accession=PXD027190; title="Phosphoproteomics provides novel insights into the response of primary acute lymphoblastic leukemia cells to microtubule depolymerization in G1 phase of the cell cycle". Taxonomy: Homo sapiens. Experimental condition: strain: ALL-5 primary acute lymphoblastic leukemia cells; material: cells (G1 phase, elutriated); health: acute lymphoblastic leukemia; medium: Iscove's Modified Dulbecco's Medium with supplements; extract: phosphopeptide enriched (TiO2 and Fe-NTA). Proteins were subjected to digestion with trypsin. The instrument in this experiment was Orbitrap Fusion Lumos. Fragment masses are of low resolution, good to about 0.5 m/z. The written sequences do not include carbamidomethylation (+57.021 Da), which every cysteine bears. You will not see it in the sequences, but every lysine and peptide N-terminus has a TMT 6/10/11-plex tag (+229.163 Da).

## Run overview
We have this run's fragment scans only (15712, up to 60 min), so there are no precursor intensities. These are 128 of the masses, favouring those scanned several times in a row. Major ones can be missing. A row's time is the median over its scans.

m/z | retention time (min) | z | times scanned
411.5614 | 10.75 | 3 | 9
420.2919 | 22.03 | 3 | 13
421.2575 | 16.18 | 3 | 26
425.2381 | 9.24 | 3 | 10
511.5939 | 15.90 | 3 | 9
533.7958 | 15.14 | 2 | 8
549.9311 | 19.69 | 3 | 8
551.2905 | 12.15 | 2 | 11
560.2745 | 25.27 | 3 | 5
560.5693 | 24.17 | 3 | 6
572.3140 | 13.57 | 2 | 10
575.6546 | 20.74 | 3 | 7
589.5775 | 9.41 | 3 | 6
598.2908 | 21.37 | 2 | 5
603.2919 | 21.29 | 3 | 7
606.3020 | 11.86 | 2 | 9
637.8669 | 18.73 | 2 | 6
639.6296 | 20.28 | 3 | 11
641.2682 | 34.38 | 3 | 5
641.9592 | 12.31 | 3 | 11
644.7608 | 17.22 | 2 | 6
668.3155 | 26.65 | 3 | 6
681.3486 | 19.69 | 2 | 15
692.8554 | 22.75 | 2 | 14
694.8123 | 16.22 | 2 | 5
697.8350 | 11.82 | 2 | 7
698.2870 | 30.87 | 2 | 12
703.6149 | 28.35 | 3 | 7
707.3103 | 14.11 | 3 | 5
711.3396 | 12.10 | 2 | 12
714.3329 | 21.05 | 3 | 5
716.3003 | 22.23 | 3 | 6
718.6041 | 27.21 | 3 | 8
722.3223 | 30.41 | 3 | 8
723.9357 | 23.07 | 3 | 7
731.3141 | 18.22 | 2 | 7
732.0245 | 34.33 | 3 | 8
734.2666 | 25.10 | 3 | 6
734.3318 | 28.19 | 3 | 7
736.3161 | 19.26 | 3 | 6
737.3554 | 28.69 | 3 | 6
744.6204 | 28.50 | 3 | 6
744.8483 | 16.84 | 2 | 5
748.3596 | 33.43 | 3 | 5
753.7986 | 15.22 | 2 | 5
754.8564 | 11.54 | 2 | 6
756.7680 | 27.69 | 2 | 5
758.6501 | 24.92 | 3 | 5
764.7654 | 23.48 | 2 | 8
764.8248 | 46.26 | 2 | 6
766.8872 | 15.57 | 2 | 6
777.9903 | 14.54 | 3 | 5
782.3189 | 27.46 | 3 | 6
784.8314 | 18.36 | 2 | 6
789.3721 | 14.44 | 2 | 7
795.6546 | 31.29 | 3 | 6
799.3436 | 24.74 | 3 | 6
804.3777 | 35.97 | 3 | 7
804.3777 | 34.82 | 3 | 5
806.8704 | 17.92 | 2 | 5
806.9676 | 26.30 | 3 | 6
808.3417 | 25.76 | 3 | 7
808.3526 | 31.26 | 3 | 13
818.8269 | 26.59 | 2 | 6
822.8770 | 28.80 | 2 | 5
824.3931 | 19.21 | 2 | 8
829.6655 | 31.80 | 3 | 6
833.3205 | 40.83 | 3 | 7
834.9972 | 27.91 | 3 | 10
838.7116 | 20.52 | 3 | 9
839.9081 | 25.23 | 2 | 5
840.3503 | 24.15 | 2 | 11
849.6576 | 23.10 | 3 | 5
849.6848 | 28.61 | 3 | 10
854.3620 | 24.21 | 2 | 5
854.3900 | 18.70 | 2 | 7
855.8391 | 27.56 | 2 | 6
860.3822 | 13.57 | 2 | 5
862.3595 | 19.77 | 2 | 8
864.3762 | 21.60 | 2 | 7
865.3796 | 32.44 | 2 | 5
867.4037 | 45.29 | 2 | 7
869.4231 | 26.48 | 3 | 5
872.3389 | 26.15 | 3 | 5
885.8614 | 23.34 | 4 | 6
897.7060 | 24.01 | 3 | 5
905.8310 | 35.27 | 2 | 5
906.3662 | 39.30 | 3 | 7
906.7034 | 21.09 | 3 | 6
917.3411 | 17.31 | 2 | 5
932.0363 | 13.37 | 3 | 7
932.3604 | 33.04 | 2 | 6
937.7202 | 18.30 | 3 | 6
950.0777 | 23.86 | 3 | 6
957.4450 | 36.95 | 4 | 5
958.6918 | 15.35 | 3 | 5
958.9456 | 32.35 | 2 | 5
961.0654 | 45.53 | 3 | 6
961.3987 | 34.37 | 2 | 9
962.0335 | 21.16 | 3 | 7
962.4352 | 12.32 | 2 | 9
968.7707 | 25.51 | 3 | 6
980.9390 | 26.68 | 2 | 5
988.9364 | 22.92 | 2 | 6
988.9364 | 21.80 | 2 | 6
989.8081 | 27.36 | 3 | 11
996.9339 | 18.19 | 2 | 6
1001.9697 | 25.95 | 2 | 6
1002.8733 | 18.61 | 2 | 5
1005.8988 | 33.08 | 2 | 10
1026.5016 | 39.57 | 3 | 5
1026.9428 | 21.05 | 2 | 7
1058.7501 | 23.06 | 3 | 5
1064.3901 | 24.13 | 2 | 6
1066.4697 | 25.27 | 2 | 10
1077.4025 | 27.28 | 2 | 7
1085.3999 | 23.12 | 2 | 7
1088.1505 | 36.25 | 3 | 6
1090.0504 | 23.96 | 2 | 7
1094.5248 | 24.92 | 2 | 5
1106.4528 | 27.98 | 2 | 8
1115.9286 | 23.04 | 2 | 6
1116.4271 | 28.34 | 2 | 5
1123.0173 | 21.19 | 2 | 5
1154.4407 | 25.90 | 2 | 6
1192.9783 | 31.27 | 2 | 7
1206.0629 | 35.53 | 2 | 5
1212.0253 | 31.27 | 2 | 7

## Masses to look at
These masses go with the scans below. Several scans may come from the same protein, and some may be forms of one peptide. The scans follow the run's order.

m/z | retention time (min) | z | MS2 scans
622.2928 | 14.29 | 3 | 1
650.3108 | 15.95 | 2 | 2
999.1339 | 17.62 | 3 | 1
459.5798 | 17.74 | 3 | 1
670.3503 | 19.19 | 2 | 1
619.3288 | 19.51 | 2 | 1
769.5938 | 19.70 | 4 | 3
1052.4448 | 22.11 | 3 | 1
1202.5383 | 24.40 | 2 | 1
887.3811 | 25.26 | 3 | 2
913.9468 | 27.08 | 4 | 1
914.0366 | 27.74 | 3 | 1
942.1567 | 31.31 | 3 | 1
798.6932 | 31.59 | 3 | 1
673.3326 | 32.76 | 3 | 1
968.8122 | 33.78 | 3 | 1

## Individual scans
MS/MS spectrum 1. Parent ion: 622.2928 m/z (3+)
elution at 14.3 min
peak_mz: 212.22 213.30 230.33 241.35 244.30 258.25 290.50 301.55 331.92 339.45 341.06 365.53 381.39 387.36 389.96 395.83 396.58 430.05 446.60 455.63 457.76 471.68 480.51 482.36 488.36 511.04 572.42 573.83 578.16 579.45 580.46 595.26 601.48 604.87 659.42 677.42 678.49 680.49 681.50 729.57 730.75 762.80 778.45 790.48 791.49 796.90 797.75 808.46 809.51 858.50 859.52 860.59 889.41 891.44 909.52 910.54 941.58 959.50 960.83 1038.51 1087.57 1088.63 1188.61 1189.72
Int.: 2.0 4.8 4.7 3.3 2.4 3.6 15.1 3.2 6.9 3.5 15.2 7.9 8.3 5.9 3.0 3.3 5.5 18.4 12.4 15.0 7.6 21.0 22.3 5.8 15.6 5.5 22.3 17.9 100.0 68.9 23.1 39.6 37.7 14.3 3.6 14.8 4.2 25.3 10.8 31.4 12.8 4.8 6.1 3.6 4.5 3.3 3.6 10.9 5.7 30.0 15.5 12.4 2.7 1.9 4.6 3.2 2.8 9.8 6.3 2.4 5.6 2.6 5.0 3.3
Peak annotations: y5 at 677.42; y5^2 at 339.45; y6 at 778.45; b2 at 488.36; b3 at 601.48; b4 at 729.57; b5 at 858.50; b5^2 at 430.05; b6 at 959.50; b6^2 at 480.51; b7 at 1087.57; b8 at 1188.61; b8^2 at 595.26; y2-H3PO4 at 244.30; y4-H3PO4 at 482.36; y5-H3PO4 at 579.45; y5-H2O at 659.42; y6-H3PO4^2 at 341.06; y7-H3PO4 at 808.46; y8-H3PO4 at 909.52; y8-H3PO4^2 at 455.63; b6-H2O at 941.58; b12-H3PO4^2 at 796.90; y3-H3PO4 or y6-NH3^2 at 381.39; y6-H3PO4 or y11-H2O^2 at 680.49; y5 isotope at 678.49; b4 isotope at 730.75; y7-H3PO4 isotope at 809.51; b5 isotope at 859.52; y8-H3PO4 isotope at 910.54; b7 isotope at 1088.63; b8 isotope at 1189.72
Rank 1: EEIQETQTPTHS[+79.9663]R (confidence 0.95); else EEIQETQTPT[+79.9663]HSR (confidence 0.05)
From: MKI67 FHA domain-interacting nucleolar phosphoprotein (NIFK, Q9BYG3)

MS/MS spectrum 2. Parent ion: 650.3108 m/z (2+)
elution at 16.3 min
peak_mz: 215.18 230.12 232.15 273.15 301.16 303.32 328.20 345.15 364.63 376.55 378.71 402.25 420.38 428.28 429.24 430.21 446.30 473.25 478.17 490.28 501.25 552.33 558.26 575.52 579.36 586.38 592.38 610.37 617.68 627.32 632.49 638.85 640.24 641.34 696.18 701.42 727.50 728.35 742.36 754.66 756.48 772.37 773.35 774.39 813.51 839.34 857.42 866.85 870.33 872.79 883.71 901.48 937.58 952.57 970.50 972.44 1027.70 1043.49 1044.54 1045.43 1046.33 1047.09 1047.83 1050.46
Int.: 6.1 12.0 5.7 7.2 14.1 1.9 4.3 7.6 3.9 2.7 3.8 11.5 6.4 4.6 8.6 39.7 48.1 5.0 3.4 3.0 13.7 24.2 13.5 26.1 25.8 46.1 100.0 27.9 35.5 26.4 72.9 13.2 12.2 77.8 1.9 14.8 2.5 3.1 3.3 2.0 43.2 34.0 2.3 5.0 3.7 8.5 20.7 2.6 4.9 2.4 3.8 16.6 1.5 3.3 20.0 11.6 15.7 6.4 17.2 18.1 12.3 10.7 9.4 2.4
Peak annotations: y2 at 232.15; y3 at 345.15; y4 at 446.30; y6 at 742.36; y8 at 870.33; b1 at 301.16; b2 at 430.21; b3 at 501.25; b4 at 558.26; y3-NH3 at 328.20; y4-H2O at 428.28; y4-NH3 at 429.24; y7-H3PO4 at 701.42; y8-H3PO4 at 772.37; y9-H3PO4 at 901.48; b5-H3PO4 at 627.32; b6-H3PO4 at 756.48; b7-H3PO4 at 857.42; b8-H3PO4 at 970.50; b8-H2O at 1050.46; a1 at 273.15; a2 at 402.25; a3 at 473.25; parent-H2O^2 at 641.34; y8-H3PO4 isotope at 773.35
Rank 1: AEAGS[+79.9663]ETLGR (confidence 0.98)
From: Protein TASOR 2 (TASOR2, Q5VWN6)

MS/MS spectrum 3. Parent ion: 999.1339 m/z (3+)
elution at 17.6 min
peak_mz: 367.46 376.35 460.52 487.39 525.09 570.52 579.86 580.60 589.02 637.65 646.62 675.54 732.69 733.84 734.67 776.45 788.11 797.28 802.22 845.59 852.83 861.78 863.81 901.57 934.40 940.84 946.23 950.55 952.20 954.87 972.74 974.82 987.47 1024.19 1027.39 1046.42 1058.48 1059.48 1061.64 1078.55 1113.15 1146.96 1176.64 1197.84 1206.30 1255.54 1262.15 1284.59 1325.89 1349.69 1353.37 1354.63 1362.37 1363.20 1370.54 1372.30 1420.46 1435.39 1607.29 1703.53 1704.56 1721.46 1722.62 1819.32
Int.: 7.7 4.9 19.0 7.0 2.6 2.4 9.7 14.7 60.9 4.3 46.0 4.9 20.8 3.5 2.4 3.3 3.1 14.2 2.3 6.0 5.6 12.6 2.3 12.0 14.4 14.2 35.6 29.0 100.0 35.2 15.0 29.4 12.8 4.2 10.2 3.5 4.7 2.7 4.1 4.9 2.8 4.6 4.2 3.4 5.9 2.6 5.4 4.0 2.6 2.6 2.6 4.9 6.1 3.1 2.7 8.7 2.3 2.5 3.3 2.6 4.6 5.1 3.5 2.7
Peak annotations: y1 at 376.35; y2^2 at 367.46; y4^2 at 460.52; y9^2 at 732.69; y10^2 at 797.28; y14^2 at 1027.39; b3 at 487.39; b5 at 675.54; b6 at 776.45; b8 at 1058.48; b14 at 1704.56; b16^2 at 974.82; y15-H3PO4^2 at 1061.64; y18-H3PO4^2 at 1206.30; b10-H3PO4^2 or y6^2 at 589.02; y7^2 or y13^3 at 646.62; y11^2 or b15-H3PO4^2 at 861.78; y4-H2O or b15-H2O^2 at 901.57; b8 isotope at 1059.48
Rank 1: TGVTSTS[+79.9663]DSEEEGDDQEGEKK (confidence 0.80); else TGVTSTSDS[+79.9663]EEEGDDQEGEKK (confidence 0.15)
From: PC4 and SFRS1-interacting protein (PSIP1, O75475)

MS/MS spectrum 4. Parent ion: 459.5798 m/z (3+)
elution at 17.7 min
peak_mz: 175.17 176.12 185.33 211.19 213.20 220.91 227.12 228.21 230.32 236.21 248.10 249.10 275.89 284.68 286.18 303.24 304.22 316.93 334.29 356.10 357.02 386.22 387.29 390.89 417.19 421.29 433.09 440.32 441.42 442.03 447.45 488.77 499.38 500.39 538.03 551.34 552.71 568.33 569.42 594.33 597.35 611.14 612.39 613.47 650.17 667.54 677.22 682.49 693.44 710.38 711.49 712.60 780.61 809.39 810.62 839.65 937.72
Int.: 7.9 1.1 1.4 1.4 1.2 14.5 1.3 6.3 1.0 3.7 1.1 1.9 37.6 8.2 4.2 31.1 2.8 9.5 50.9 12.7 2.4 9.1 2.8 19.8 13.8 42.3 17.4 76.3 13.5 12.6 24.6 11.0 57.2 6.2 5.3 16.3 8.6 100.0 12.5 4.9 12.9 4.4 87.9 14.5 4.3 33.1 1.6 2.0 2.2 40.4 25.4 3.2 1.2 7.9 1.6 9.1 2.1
Peak annotations: y1 at 175.17; y2 at 303.24; y3 at 440.32; y3^2 at 220.91; y4 at 568.33; y4^2 at 284.68; y5 at 667.54; y5^2 at 334.29; y6^2 at 390.89; y7^2 at 447.45; b3 at 597.35; b4 at 710.38; b5 at 809.39; b6 at 937.72; b7^2 at 538.03; y2-NH3 at 286.18; y4-NH3 at 551.34; b2-H3PO4 at 386.22; b3-H3PO4 at 499.38; b4-H3PO4 at 612.39; b6-H3PO4 at 839.65; b7-H3PO4^2 at 488.77; b4^2 or b5-H3PO4^2 at 356.10; b2-H3PO4 isotope at 387.29; y3 isotope at 441.42; b3-H3PO4 isotope at 500.39; y4 isotope at 569.42; b4-H3PO4 isotope at 613.47
Rank 1: SS[+79.9663]ILVQHQR (confidence 0.80); else S[+79.9663]SILVQHQR (confidence 0.20)
From: Zinc finger protein 24 (ZNF24, P17028)

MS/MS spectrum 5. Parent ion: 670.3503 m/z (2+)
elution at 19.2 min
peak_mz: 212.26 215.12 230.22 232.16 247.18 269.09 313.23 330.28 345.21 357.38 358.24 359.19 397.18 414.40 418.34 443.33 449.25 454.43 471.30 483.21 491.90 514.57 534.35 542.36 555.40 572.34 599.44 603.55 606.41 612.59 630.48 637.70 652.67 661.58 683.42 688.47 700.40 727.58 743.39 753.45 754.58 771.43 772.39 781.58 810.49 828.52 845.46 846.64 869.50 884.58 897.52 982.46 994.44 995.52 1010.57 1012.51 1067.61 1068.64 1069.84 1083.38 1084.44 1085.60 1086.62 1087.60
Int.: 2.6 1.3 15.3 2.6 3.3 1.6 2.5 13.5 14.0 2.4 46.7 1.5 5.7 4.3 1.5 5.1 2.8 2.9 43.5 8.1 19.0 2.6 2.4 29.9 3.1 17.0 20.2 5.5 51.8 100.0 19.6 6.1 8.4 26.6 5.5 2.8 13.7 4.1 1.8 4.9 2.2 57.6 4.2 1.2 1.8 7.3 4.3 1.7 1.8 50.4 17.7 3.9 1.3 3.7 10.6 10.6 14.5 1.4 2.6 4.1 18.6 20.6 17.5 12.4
Peak annotations: y2 at 232.16; y3 at 345.21; y9 at 982.46; y9^2 at 491.90; b1 at 358.24; b3 at 542.36; b6 at 828.52; b7 at 995.52; y2-NH3 at 215.12; y4-H3PO4 at 414.40; y6-H3PO4 at 572.34; y7-H3PO4 at 700.40; y9-H3PO4 at 884.58; b5-H2O at 753.45; b6-H2O at 810.49; b7-H3PO4 at 897.52; b8-H3PO4 at 1010.57; b9-H3PO4 at 1067.61; a1 at 330.28; a2 at 443.33; b2 or y5-H3PO4 at 471.30; b5 or y8-H3PO4 at 771.43; parent-H2O^2 at 661.58; b1 isotope at 359.19; b5-H2O isotope at 754.58; b9-H3PO4 isotope at 1068.64
Rank 1: QLAQTGS[+79.9663]LGR (confidence 0.98)
From: SH3 domain-binding protein 1 (SH3BP1, Q9Y3L3)

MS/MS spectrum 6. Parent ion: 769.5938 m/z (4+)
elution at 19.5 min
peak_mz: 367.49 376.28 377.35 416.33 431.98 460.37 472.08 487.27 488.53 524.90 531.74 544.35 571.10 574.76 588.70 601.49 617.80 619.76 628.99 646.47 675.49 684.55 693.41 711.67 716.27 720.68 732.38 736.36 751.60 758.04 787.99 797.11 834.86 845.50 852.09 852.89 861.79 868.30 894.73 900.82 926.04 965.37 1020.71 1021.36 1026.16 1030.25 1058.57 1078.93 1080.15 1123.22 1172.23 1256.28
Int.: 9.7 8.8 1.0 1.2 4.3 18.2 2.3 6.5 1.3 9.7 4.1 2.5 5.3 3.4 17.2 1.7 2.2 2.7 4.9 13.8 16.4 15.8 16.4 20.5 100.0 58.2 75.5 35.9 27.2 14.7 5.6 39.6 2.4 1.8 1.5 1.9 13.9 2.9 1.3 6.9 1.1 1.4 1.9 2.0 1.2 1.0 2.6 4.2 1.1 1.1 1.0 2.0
Peak annotations: y1 at 376.28; y2^2 at 367.49; y3^2 at 431.98; y4^2 at 460.37; y5^2 at 524.90; y7^2 at 646.47; y9^2 at 732.38; y10^2 at 797.11; y10^3 at 531.74; y11^2 at 861.79; y11^3 at 574.76; y12^3 at 617.80; y14^3 at 711.67; b3 at 487.27; b5 at 675.49; b17^2 at 1078.93; y10-H2O^2 at 787.99; b10-H3PO4^2 at 628.99; b11-H3PO4^2 at 693.41; b12-H3PO4^2 at 758.04; y6^2 or b4 at 588.70; y1 isotope at 377.35
Rank 1: TGVTSTS[+79.9663]DS[+79.9663]EEEGDDQEGEKK (confidence 0.45); else TGVTS[+79.9663]TSDS[+79.9663]EEEGDDQEGEKK (confidence 0.20); else TGVT[+79.9663]STSDS[+79.9663]EEEGDDQEGEKK (confidence 0.10); else TGVTST[+79.9663]SDS[+79.9663]EEEGDDQEGEKK (confidence 0.10)
From: PC4 and SFRS1-interacting protein (PSIP1, O75475)

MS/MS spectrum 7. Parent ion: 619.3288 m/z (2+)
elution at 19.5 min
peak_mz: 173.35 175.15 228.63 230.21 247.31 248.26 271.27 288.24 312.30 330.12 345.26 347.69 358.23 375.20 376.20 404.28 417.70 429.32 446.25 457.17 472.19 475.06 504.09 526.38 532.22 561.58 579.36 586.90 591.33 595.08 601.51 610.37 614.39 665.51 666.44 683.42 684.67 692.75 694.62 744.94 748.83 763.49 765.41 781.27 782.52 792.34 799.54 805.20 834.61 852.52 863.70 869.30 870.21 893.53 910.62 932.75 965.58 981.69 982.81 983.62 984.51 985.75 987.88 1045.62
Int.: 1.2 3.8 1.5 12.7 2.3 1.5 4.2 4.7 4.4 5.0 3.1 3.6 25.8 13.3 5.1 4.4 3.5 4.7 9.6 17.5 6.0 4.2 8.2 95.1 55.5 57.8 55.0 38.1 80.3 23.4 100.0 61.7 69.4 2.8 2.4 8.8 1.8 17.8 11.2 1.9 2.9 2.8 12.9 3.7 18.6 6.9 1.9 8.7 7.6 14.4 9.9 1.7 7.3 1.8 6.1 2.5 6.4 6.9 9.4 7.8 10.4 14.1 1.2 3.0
Peak annotations: y1 at 175.15; y2 at 288.24; y3 at 375.20; y4 at 446.25; y6 at 614.39; y7 at 781.27; b1 at 358.23; b2 at 457.17; b5 at 792.34; y7-H3PO4 at 683.42; y7-H2O at 763.49; y8-H3PO4 at 782.52; b3-H3PO4 at 526.38; b6-H3PO4 at 765.41; b7-H3PO4 at 852.52; b8-H3PO4 at 965.58; b8-H2O at 1045.62; parent-H2O^2 at 610.37
Rank 1: QVS[+79.9663]PAASLR (confidence 0.99)
From: Protein TASOR 2 (TASOR2, Q5VWN6)

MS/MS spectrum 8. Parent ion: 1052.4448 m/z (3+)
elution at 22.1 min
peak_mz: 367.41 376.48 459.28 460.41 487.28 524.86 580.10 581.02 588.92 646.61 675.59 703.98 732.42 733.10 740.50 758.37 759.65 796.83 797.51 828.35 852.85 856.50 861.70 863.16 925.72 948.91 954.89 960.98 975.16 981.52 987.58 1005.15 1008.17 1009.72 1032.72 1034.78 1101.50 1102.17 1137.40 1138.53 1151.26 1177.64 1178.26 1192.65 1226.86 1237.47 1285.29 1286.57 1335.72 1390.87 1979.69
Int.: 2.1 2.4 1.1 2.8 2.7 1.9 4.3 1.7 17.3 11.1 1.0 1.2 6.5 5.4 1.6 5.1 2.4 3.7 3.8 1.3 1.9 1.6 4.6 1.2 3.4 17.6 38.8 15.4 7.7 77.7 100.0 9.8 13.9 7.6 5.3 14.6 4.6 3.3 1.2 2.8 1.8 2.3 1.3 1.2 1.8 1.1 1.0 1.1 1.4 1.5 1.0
Peak annotations: y1 at 376.48; y2^2 at 367.41; y4^2 at 460.41; y6^2 at 588.92; y7^2 at 646.61; y9^2 at 732.42; y10^2 at 796.83; y11^2 at 861.70; y13^2 at 1009.72; b3 at 487.28; b8 at 1138.53; b15 at 1979.69; y15-H3PO4^2 at 1101.50; b6-H3PO4 at 758.37; b15-H2O^2 at 981.52; b16-H3PO4^2 or b7-H2O at 1005.15
Rank 1: TGVTST[+79.9663]S[+79.9663]DS[+79.9663]EEEGDDQEGEKK (confidence 0.55); else TGVT[+79.9663]STS[+79.9663]DS[+79.9663]EEEGDDQEGEKK (confidence 0.20); else TGVTS[+79.9663]TS[+79.9663]DS[+79.9663]EEEGDDQEGEKK (confidence 0.15)
From: PC4 and SFRS1-interacting protein (PSIP1, O75475)

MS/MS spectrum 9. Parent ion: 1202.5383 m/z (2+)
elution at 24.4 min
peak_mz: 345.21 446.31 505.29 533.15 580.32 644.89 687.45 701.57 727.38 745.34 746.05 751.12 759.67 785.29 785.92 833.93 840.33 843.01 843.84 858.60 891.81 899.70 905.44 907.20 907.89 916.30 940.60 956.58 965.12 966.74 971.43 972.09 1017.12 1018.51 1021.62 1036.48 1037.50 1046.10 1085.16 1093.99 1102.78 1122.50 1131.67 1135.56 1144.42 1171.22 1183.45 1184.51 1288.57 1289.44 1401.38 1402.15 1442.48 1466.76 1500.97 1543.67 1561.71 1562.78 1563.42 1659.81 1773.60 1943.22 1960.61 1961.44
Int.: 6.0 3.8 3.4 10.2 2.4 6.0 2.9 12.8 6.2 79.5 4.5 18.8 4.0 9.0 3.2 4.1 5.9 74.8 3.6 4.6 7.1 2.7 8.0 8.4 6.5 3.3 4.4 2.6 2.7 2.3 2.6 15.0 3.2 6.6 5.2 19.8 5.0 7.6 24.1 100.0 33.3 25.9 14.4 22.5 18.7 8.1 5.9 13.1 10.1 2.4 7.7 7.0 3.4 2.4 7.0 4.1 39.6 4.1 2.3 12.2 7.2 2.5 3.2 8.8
Peak annotations: y12 at 1659.81; b1 at 345.21; b2 at 446.31; b3 at 533.15; b5 at 745.34; b6 at 1102.78; b8 at 1288.57; b9^2 at 701.57; b10 at 1500.97; b10^2 at 751.12; y8-H3PO4 at 905.44; y9-H3PO4 at 1018.51; y12-H3PO4 at 1561.71; y14-H3PO4 at 1773.60; b5-H2O at 727.38; b11-H3PO4^2 at 785.29; b12-H3PO4^2 at 843.01; b14-H3PO4^2 at 972.09; b15-H3PO4^2 at 1036.48; b16-H3PO4^2 at 1093.99; a3 at 505.29; a7 at 1131.67; b8 isotope at 1289.44; y12-H3PO4 isotope at 1562.78
Rank 1: DTSPDKGELVS[+79.9663]DEEEDT (confidence 0.99)
From: TBC1 domain family member 2B (TBC1D2B, Q9UPU7)

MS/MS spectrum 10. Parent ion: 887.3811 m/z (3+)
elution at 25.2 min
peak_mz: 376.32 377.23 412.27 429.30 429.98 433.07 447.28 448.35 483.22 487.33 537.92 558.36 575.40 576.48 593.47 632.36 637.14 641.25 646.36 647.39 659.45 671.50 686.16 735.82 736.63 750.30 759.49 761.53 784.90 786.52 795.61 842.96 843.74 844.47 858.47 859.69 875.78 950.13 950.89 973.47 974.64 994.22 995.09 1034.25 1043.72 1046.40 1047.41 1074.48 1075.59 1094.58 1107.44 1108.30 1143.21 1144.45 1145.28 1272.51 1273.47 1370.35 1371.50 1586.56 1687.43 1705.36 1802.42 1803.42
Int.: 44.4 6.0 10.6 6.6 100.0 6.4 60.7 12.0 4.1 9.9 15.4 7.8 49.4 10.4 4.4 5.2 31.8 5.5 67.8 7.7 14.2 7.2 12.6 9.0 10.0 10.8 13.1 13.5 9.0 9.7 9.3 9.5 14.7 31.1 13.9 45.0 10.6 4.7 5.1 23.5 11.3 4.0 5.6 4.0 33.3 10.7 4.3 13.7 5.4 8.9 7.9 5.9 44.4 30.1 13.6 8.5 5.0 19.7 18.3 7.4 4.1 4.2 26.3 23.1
Peak annotations: y1 at 376.32; y2 at 447.28; y3 at 575.40; y4 at 646.36; y5 at 761.53; y6 at 858.47; y6^2 at 429.98; y7 at 973.47; y7^2 at 487.33; y8 at 1074.48; y8^2 at 537.92; b3 at 632.36; b9 at 1370.35; b9^2 at 686.16; b11 at 1586.56; b12 at 1687.43; b12^2 at 844.47; b13 at 1802.42; b16^2 at 1043.72; b17^2 at 1107.44; b18^2 at 1143.21; y2-H2O at 429.30; y3-NH3 at 558.36; y9-H2O^2 at 593.47; b7-H3PO4 at 1046.40; b11-H2O^2 at 784.90; b12-H3PO4^2 at 795.61; b16-H3PO4^2 at 994.22; b16-H2O^2 at 1034.25; b9-H3PO4^2 or y10-H2O^2 at 637.14; y12-NH3^2 or y12-H2O^2 at 750.30; b9-H3PO4 or y10-H2O at 1272.51; y1 isotope at 377.23; y2 isotope at 448.35; y3 isotope at 576.48; y4 isotope at 647.39; y7 isotope at 974.64; b7-H3PO4 isotope at 1047.41; y8 isotope at 1075.59; b9 isotope at 1371.50; b13 isotope at 1803.42
Rank 1: TWDDDS[+79.9663]DPESETDPDAQAK (confidence 0.80); else TWDDDSDPES[+79.9663]ETDPDAQAK (confidence 0.10); else T[+79.9663]WDDDSDPESETDPDAQAK (confidence 0.05)
From: F-box/WD repeat-containing protein 9 (FBXW9, Q5XUX1)

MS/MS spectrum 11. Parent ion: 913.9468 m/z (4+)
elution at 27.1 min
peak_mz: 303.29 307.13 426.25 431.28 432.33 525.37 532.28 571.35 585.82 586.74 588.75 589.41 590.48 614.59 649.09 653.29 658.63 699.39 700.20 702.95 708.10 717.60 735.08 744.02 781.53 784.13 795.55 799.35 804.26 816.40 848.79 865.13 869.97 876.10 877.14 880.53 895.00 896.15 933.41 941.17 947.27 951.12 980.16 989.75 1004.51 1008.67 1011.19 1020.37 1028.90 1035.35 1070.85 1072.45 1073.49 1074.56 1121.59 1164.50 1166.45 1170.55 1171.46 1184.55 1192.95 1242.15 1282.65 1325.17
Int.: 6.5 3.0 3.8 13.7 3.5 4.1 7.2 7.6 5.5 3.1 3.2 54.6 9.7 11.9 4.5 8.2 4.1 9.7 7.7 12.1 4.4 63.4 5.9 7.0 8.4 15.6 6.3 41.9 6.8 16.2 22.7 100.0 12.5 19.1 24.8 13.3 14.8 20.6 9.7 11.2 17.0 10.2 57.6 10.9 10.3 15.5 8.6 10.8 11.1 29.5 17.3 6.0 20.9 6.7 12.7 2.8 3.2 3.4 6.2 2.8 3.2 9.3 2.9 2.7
Peak annotations: y2 at 303.29; y3 at 431.28; y4 at 532.28; y5 at 589.41; y7 at 816.40; y9 at 1072.45; y15^2 at 848.79; y16^2 at 877.14; y19^2 at 1035.35; y20^2 at 1070.85; y25^2 at 1325.17; b7 at 933.41; b8 at 1004.51; b17^2 at 951.12; y5-H2O at 571.35; b9-H3PO4 at 1073.49; b10-H3PO4 at 1170.55; y6-H2O or b5-H2O at 699.39; y6 or b5 at 717.60; y14^2 or y7-NH3 at 799.35; b20-H3PO4^2 or b19^2 at 1028.90; y3 isotope at 432.33; y5 isotope at 590.48; b9-H3PO4 isotope at 1074.56
Rank 1: ASETVSEAS[+79.9663]PGSTASQTGVPTQVVQQVQGTQQR (confidence 0.80); else ASETVSEASPGS[+79.9663]TASQTGVPTQVVQQVQGTQQR (confidence 0.10)
From: MHC class II regulatory factor RFX1 (RFX1, P22670)

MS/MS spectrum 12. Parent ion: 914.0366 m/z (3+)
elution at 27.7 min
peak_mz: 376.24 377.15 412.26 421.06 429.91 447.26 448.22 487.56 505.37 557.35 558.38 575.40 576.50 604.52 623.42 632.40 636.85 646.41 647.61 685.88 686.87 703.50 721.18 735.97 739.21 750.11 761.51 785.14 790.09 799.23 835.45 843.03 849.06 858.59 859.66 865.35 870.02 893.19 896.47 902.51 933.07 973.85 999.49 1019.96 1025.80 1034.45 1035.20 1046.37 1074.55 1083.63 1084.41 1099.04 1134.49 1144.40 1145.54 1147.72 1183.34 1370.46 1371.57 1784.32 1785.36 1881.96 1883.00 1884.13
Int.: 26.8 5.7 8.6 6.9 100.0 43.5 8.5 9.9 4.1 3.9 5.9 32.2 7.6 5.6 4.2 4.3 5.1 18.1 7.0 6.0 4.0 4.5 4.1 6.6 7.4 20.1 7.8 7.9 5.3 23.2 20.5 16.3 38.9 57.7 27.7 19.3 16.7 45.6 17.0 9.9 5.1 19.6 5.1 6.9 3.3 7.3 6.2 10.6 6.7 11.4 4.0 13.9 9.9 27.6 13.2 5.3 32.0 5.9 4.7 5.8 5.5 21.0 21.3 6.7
Peak annotations: y1 at 376.24; y2 at 447.26; y3 at 575.40; y4 at 646.41; y5 at 761.51; y6 at 858.59; y6^2 at 429.91; y7^2 at 487.56; y8 at 1074.55; y12^2 at 799.23; b3 at 632.40; b7 at 1144.40; b16^2 at 1083.63; b17^2 at 1147.72; b18^2 at 1183.34; y3-H2O at 557.35; y3-NH3 at 558.38; y12-H2O^2 at 790.09; b11-H3PO4^2 at 785.14; b12-H3PO4^2 at 835.45; b13-H3PO4^2 at 893.19; b13-H2O^2 at 933.07; b16-H3PO4^2 at 1034.45; a3 at 604.52; y12-H3PO4^2 or y11^2 at 750.11; y1 isotope at 377.15; y2 isotope at 448.22; y3 isotope at 576.50; y4 isotope at 647.61; y6 isotope at 859.66; b7 isotope at 1145.54
Rank 1: TWDDDS[+79.9663]DPES[+79.9663]ETDPDAQAK (confidence 0.90); else T[+79.9663]WDDDSDPES[+79.9663]ETDPDAQAK (confidence 0.05)
From: F-box/WD repeat-containing protein 9 (FBXW9, Q5XUX1)

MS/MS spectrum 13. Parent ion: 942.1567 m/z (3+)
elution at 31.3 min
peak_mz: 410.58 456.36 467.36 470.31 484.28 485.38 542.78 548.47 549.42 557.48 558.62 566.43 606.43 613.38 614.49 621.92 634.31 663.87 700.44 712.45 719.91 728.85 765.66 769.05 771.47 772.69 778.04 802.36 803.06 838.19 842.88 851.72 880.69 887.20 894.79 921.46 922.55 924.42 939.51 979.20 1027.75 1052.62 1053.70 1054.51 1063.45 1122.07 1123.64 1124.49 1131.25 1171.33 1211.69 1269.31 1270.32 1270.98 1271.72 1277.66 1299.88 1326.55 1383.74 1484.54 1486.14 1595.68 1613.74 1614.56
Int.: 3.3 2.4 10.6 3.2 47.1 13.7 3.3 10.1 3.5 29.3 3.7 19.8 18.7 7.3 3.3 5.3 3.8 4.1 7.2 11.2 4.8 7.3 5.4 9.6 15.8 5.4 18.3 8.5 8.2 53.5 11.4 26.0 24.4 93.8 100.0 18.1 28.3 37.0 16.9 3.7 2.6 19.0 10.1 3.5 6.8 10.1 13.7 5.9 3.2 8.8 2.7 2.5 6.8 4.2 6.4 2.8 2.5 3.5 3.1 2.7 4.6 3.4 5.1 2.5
Peak annotations: y4 at 484.28; y5 at 613.38; y6 at 700.44; y7 at 771.47; y9 at 939.51; y9^2 at 470.31; y10 at 1052.62; y11 at 1123.64; y13 at 1383.74; y15 at 1613.74; b9^2 at 606.43; b12^2 at 778.04; b14^2 at 887.20; b17^2 at 1027.75; b22^2 at 1269.31; y4-NH3 at 467.36; y9-H2O at 921.46; y9-NH3 at 922.55; b9-H3PO4^2 at 557.48; b10-H3PO4^2 at 621.92; b11-H2O^2 at 712.45; b12-H3PO4^2 at 728.85; b12-H2O^2 at 769.05; b13-H3PO4^2 at 802.36; b14-H3PO4^2 at 838.19; b15-H3PO4^2 at 894.79; b20-H3PO4^2 at 1122.07; b13-NH3^2 or b13-H2O^2 at 842.88; b13^2 or b23-H3PO4^3 at 851.72; b20^2 or y23-H3PO4^2 at 1171.33; y4 isotope at 485.38; y5 isotope at 614.49; y10 isotope at 1053.70; y11 isotope at 1124.49; y15 isotope at 1614.56
Rank 1: RRGSSGS[+79.9663]VDETLFALPAASEPVIR (confidence 0.45); else RRGSS[+79.9663]GSVDETLFALPAASEPVIR (confidence 0.30); else RRGS[+79.9663]SGSVDETLFALPAASEPVIR (confidence 0.25)
From: Reticulon-4 (RTN4, Q9NQC3)

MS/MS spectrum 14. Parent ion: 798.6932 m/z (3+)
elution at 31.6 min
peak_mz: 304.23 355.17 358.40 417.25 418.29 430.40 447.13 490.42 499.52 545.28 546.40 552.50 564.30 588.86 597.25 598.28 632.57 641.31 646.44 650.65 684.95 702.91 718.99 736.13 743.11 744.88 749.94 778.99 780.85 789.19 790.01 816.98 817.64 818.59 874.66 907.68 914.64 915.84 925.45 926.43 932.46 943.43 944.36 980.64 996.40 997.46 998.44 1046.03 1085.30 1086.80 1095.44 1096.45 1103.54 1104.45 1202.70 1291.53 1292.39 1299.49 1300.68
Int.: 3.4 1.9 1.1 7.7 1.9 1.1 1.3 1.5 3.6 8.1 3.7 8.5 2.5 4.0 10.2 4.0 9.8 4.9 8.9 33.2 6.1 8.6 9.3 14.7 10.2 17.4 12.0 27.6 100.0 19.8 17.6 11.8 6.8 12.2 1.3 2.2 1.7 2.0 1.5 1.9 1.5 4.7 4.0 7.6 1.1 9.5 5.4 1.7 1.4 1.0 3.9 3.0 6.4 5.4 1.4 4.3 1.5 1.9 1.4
Peak annotations: y2 at 304.23; y3 at 417.25; y4 at 564.30; y7 at 943.43; y8 at 1103.54; y8^2 at 552.50; y10^2 at 650.65; y12^2 at 789.19; b3 at 545.28; b4 at 632.57; b8 at 1095.44; b10 at 1291.53; b10^2 at 646.44; b12^2 at 816.98; b14^2 at 915.84; y10-H2O^2 at 641.31; b15-H2O^2 at 980.64; b9^2 or b10-H3PO4^2 at 597.25; b8-H3PO4 or b16-H3PO4^2 at 997.46; y3 isotope at 418.29; b8 isotope at 1096.45; b10 isotope at 1292.39
Rank 1: TVDSQGPT[+79.9663]PVCT[+79.9663]PTFLER (confidence 0.90); else TVDSQGPT[+79.9663]PVCTPT[+79.9663]FLER (confidence 0.05)
From: MKI67 FHA domain-interacting nucleolar phosphoprotein (NIFK, Q9BYG3)

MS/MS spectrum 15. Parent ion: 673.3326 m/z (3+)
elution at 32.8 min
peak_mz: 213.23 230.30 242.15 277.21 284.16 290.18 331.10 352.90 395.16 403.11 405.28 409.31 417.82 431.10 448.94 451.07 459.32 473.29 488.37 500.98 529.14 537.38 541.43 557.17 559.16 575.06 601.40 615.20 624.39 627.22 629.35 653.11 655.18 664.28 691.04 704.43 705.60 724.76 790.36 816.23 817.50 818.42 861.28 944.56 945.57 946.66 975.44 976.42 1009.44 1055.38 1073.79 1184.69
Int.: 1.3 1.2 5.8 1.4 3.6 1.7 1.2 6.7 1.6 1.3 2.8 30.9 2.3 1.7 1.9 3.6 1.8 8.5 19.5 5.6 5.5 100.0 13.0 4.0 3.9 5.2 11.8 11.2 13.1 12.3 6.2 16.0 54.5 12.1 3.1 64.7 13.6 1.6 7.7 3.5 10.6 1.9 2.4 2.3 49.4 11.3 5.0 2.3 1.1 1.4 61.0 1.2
Peak annotations: y2 at 290.18; y5 at 627.22; y6 at 790.36; y7 at 861.28; y9^2 at 537.38; y10^2 at 601.40; b3 at 541.43; b4 at 704.43; b5 at 817.50; b5^2 at 409.31; b6 at 945.57; b6^2 at 473.29; b9^2 at 615.20; y9-H3PO4 at 975.44; y9-H3PO4^2 at 488.37; b13-H3PO4^2 at 816.23; b4 isotope at 705.60; b5 isotope at 818.42; b6 isotope at 946.66
Rank 1: TPLYLQPDAYGS[+79.9663]LDR (confidence 0.95)
From: RelA-associated inhibitor (PPP1R13L, Q8WUF5)

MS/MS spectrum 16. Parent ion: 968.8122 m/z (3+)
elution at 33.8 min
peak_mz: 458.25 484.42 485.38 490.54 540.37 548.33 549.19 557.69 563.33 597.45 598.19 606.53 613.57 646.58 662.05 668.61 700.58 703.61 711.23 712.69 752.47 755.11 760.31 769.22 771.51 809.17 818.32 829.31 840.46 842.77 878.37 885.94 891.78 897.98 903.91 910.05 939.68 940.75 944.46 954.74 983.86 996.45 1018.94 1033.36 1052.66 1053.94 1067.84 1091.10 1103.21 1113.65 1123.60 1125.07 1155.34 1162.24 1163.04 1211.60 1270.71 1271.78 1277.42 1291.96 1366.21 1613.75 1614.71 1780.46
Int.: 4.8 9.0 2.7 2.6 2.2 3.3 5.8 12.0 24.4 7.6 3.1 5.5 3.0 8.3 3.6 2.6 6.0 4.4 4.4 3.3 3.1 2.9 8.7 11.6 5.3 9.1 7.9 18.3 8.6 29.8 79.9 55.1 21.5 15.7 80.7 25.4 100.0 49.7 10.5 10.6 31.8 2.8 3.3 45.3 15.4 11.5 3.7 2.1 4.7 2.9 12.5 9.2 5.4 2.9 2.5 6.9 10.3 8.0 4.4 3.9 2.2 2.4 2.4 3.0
Peak annotations: y4 at 484.42; y5 at 613.57; y6 at 700.58; y7 at 771.51; y9 at 939.68; y10 at 1052.66; y11 at 1123.60; y12 at 1270.71; y15 at 1613.75; b9^2 at 646.58; b13^2 at 891.78; b15^2 at 983.86; b17^2 at 1067.84; b18^2 at 1103.21; b4-H3PO4 at 668.61; b7-H3PO4^2 at 490.54; b9-H3PO4^2 at 597.45; b10-H3PO4^2 at 662.05; b11-H3PO4^2 at 712.69; b12-H3PO4^2 at 769.22; b12-H2O^2 at 809.17; b17-H3PO4^2 at 1018.94; b18-H3PO4^2 at 1053.94; b20-H3PO4^2 at 1162.24; b13-H3PO4^2 or y8 at 842.77; b23-H3PO4^3 or b14-H3PO4^2 at 878.37; y4 isotope at 485.38; y9 isotope at 940.75; y12 isotope at 1271.78; y15 isotope at 1614.71
Rank 1: RRGS[+79.9663]SGS[+79.9663]VDETLFALPAASEPVIR (confidence 0.35); else RRGSS[+79.9663]GS[+79.9663]VDETLFALPAASEPVIR (confidence 0.35); else RRGS[+79.9663]S[+79.9663]GSVDETLFALPAASEPVIR (confidence 0.20); else none of these (confidence 0.10)
From: Reticulon-4 (RTN4, Q9NQC3)

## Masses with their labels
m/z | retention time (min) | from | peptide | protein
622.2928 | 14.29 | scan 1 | EEIQETQTPTHS[+79.9663]R (site uncertain) | NIFK
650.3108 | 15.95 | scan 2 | AEAGS[+79.9663]ETLGR | TASOR2
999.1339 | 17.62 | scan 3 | TGVTSTS[+79.9663]DSEEEGDDQEGEKK (site uncertain) | PSIP1
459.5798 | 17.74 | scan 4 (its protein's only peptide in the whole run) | SS[+79.9663]ILVQHQR (site uncertain) | ZNF24 (rests on one peptide)
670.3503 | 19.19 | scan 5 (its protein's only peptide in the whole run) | QLAQTGS[+79.9663]LGR | SH3BP1 (rests on one peptide)
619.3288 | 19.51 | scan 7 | QVS[+79.9663]PAASLR | TASOR2
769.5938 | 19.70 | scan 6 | TGVTSTS[+79.9663]DS[+79.9663]EEEGDDQEGEKK (site uncertain) | PSIP1
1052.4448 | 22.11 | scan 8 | TGVTST[+79.9663]S[+79.9663]DS[+79.9663]EEEGDDQEGEKK (site uncertain) | PSIP1
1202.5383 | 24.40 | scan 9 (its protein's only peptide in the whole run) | DTSPDKGELVS[+79.9663]DEEEDT | TBC1D2B (rests on one peptide)
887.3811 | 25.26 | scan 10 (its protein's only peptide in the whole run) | TWDDDS[+79.9663]DPESETDPDAQAK (site uncertain) | FBXW9 (rests on one peptide)
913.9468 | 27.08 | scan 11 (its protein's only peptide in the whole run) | ASETVSEAS[+79.9663]PGSTASQTGVPTQVVQQVQGTQQR (site uncertain) | RFX1 (rests on one peptide)
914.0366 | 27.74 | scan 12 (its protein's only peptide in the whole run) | TWDDDS[+79.9663]DPES[+79.9663]ETDPDAQAK (site uncertain) | FBXW9 (rests on one peptide)
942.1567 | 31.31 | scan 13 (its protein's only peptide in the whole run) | RRGSSGS[+79.9663]VDETLFALPAASEPVIR (site uncertain) | RTN4 (rests on one peptide)
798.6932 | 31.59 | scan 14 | TVDSQGPT[+79.9663]PVCT[+79.9663]PTFLER (site uncertain) | NIFK
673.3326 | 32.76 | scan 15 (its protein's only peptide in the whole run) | TPLYLQPDAYGS[+79.9663]LDR | PPP1R13L (rests on one peptide)
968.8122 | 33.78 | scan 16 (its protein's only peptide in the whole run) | RRGS[+79.9663]SGS[+79.9663]VDETLFALPAASEPVIR (site uncertain) | RTN4 (rests on one peptide)

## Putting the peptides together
- Scans 1 and 14: 2 peptides of MKI67 FHA domain-interacting nucleolar phosphoprotein (NIFK, Q9BYG3). These scans cover residues 227-244 and 272-284 of its 293 residues.
- Scans 2 and 7: 2 peptides of Protein TASOR 2 (TASOR2, Q5VWN6). These scans cover residues 1085-1093 and 1803-1812 of its 2430 residues.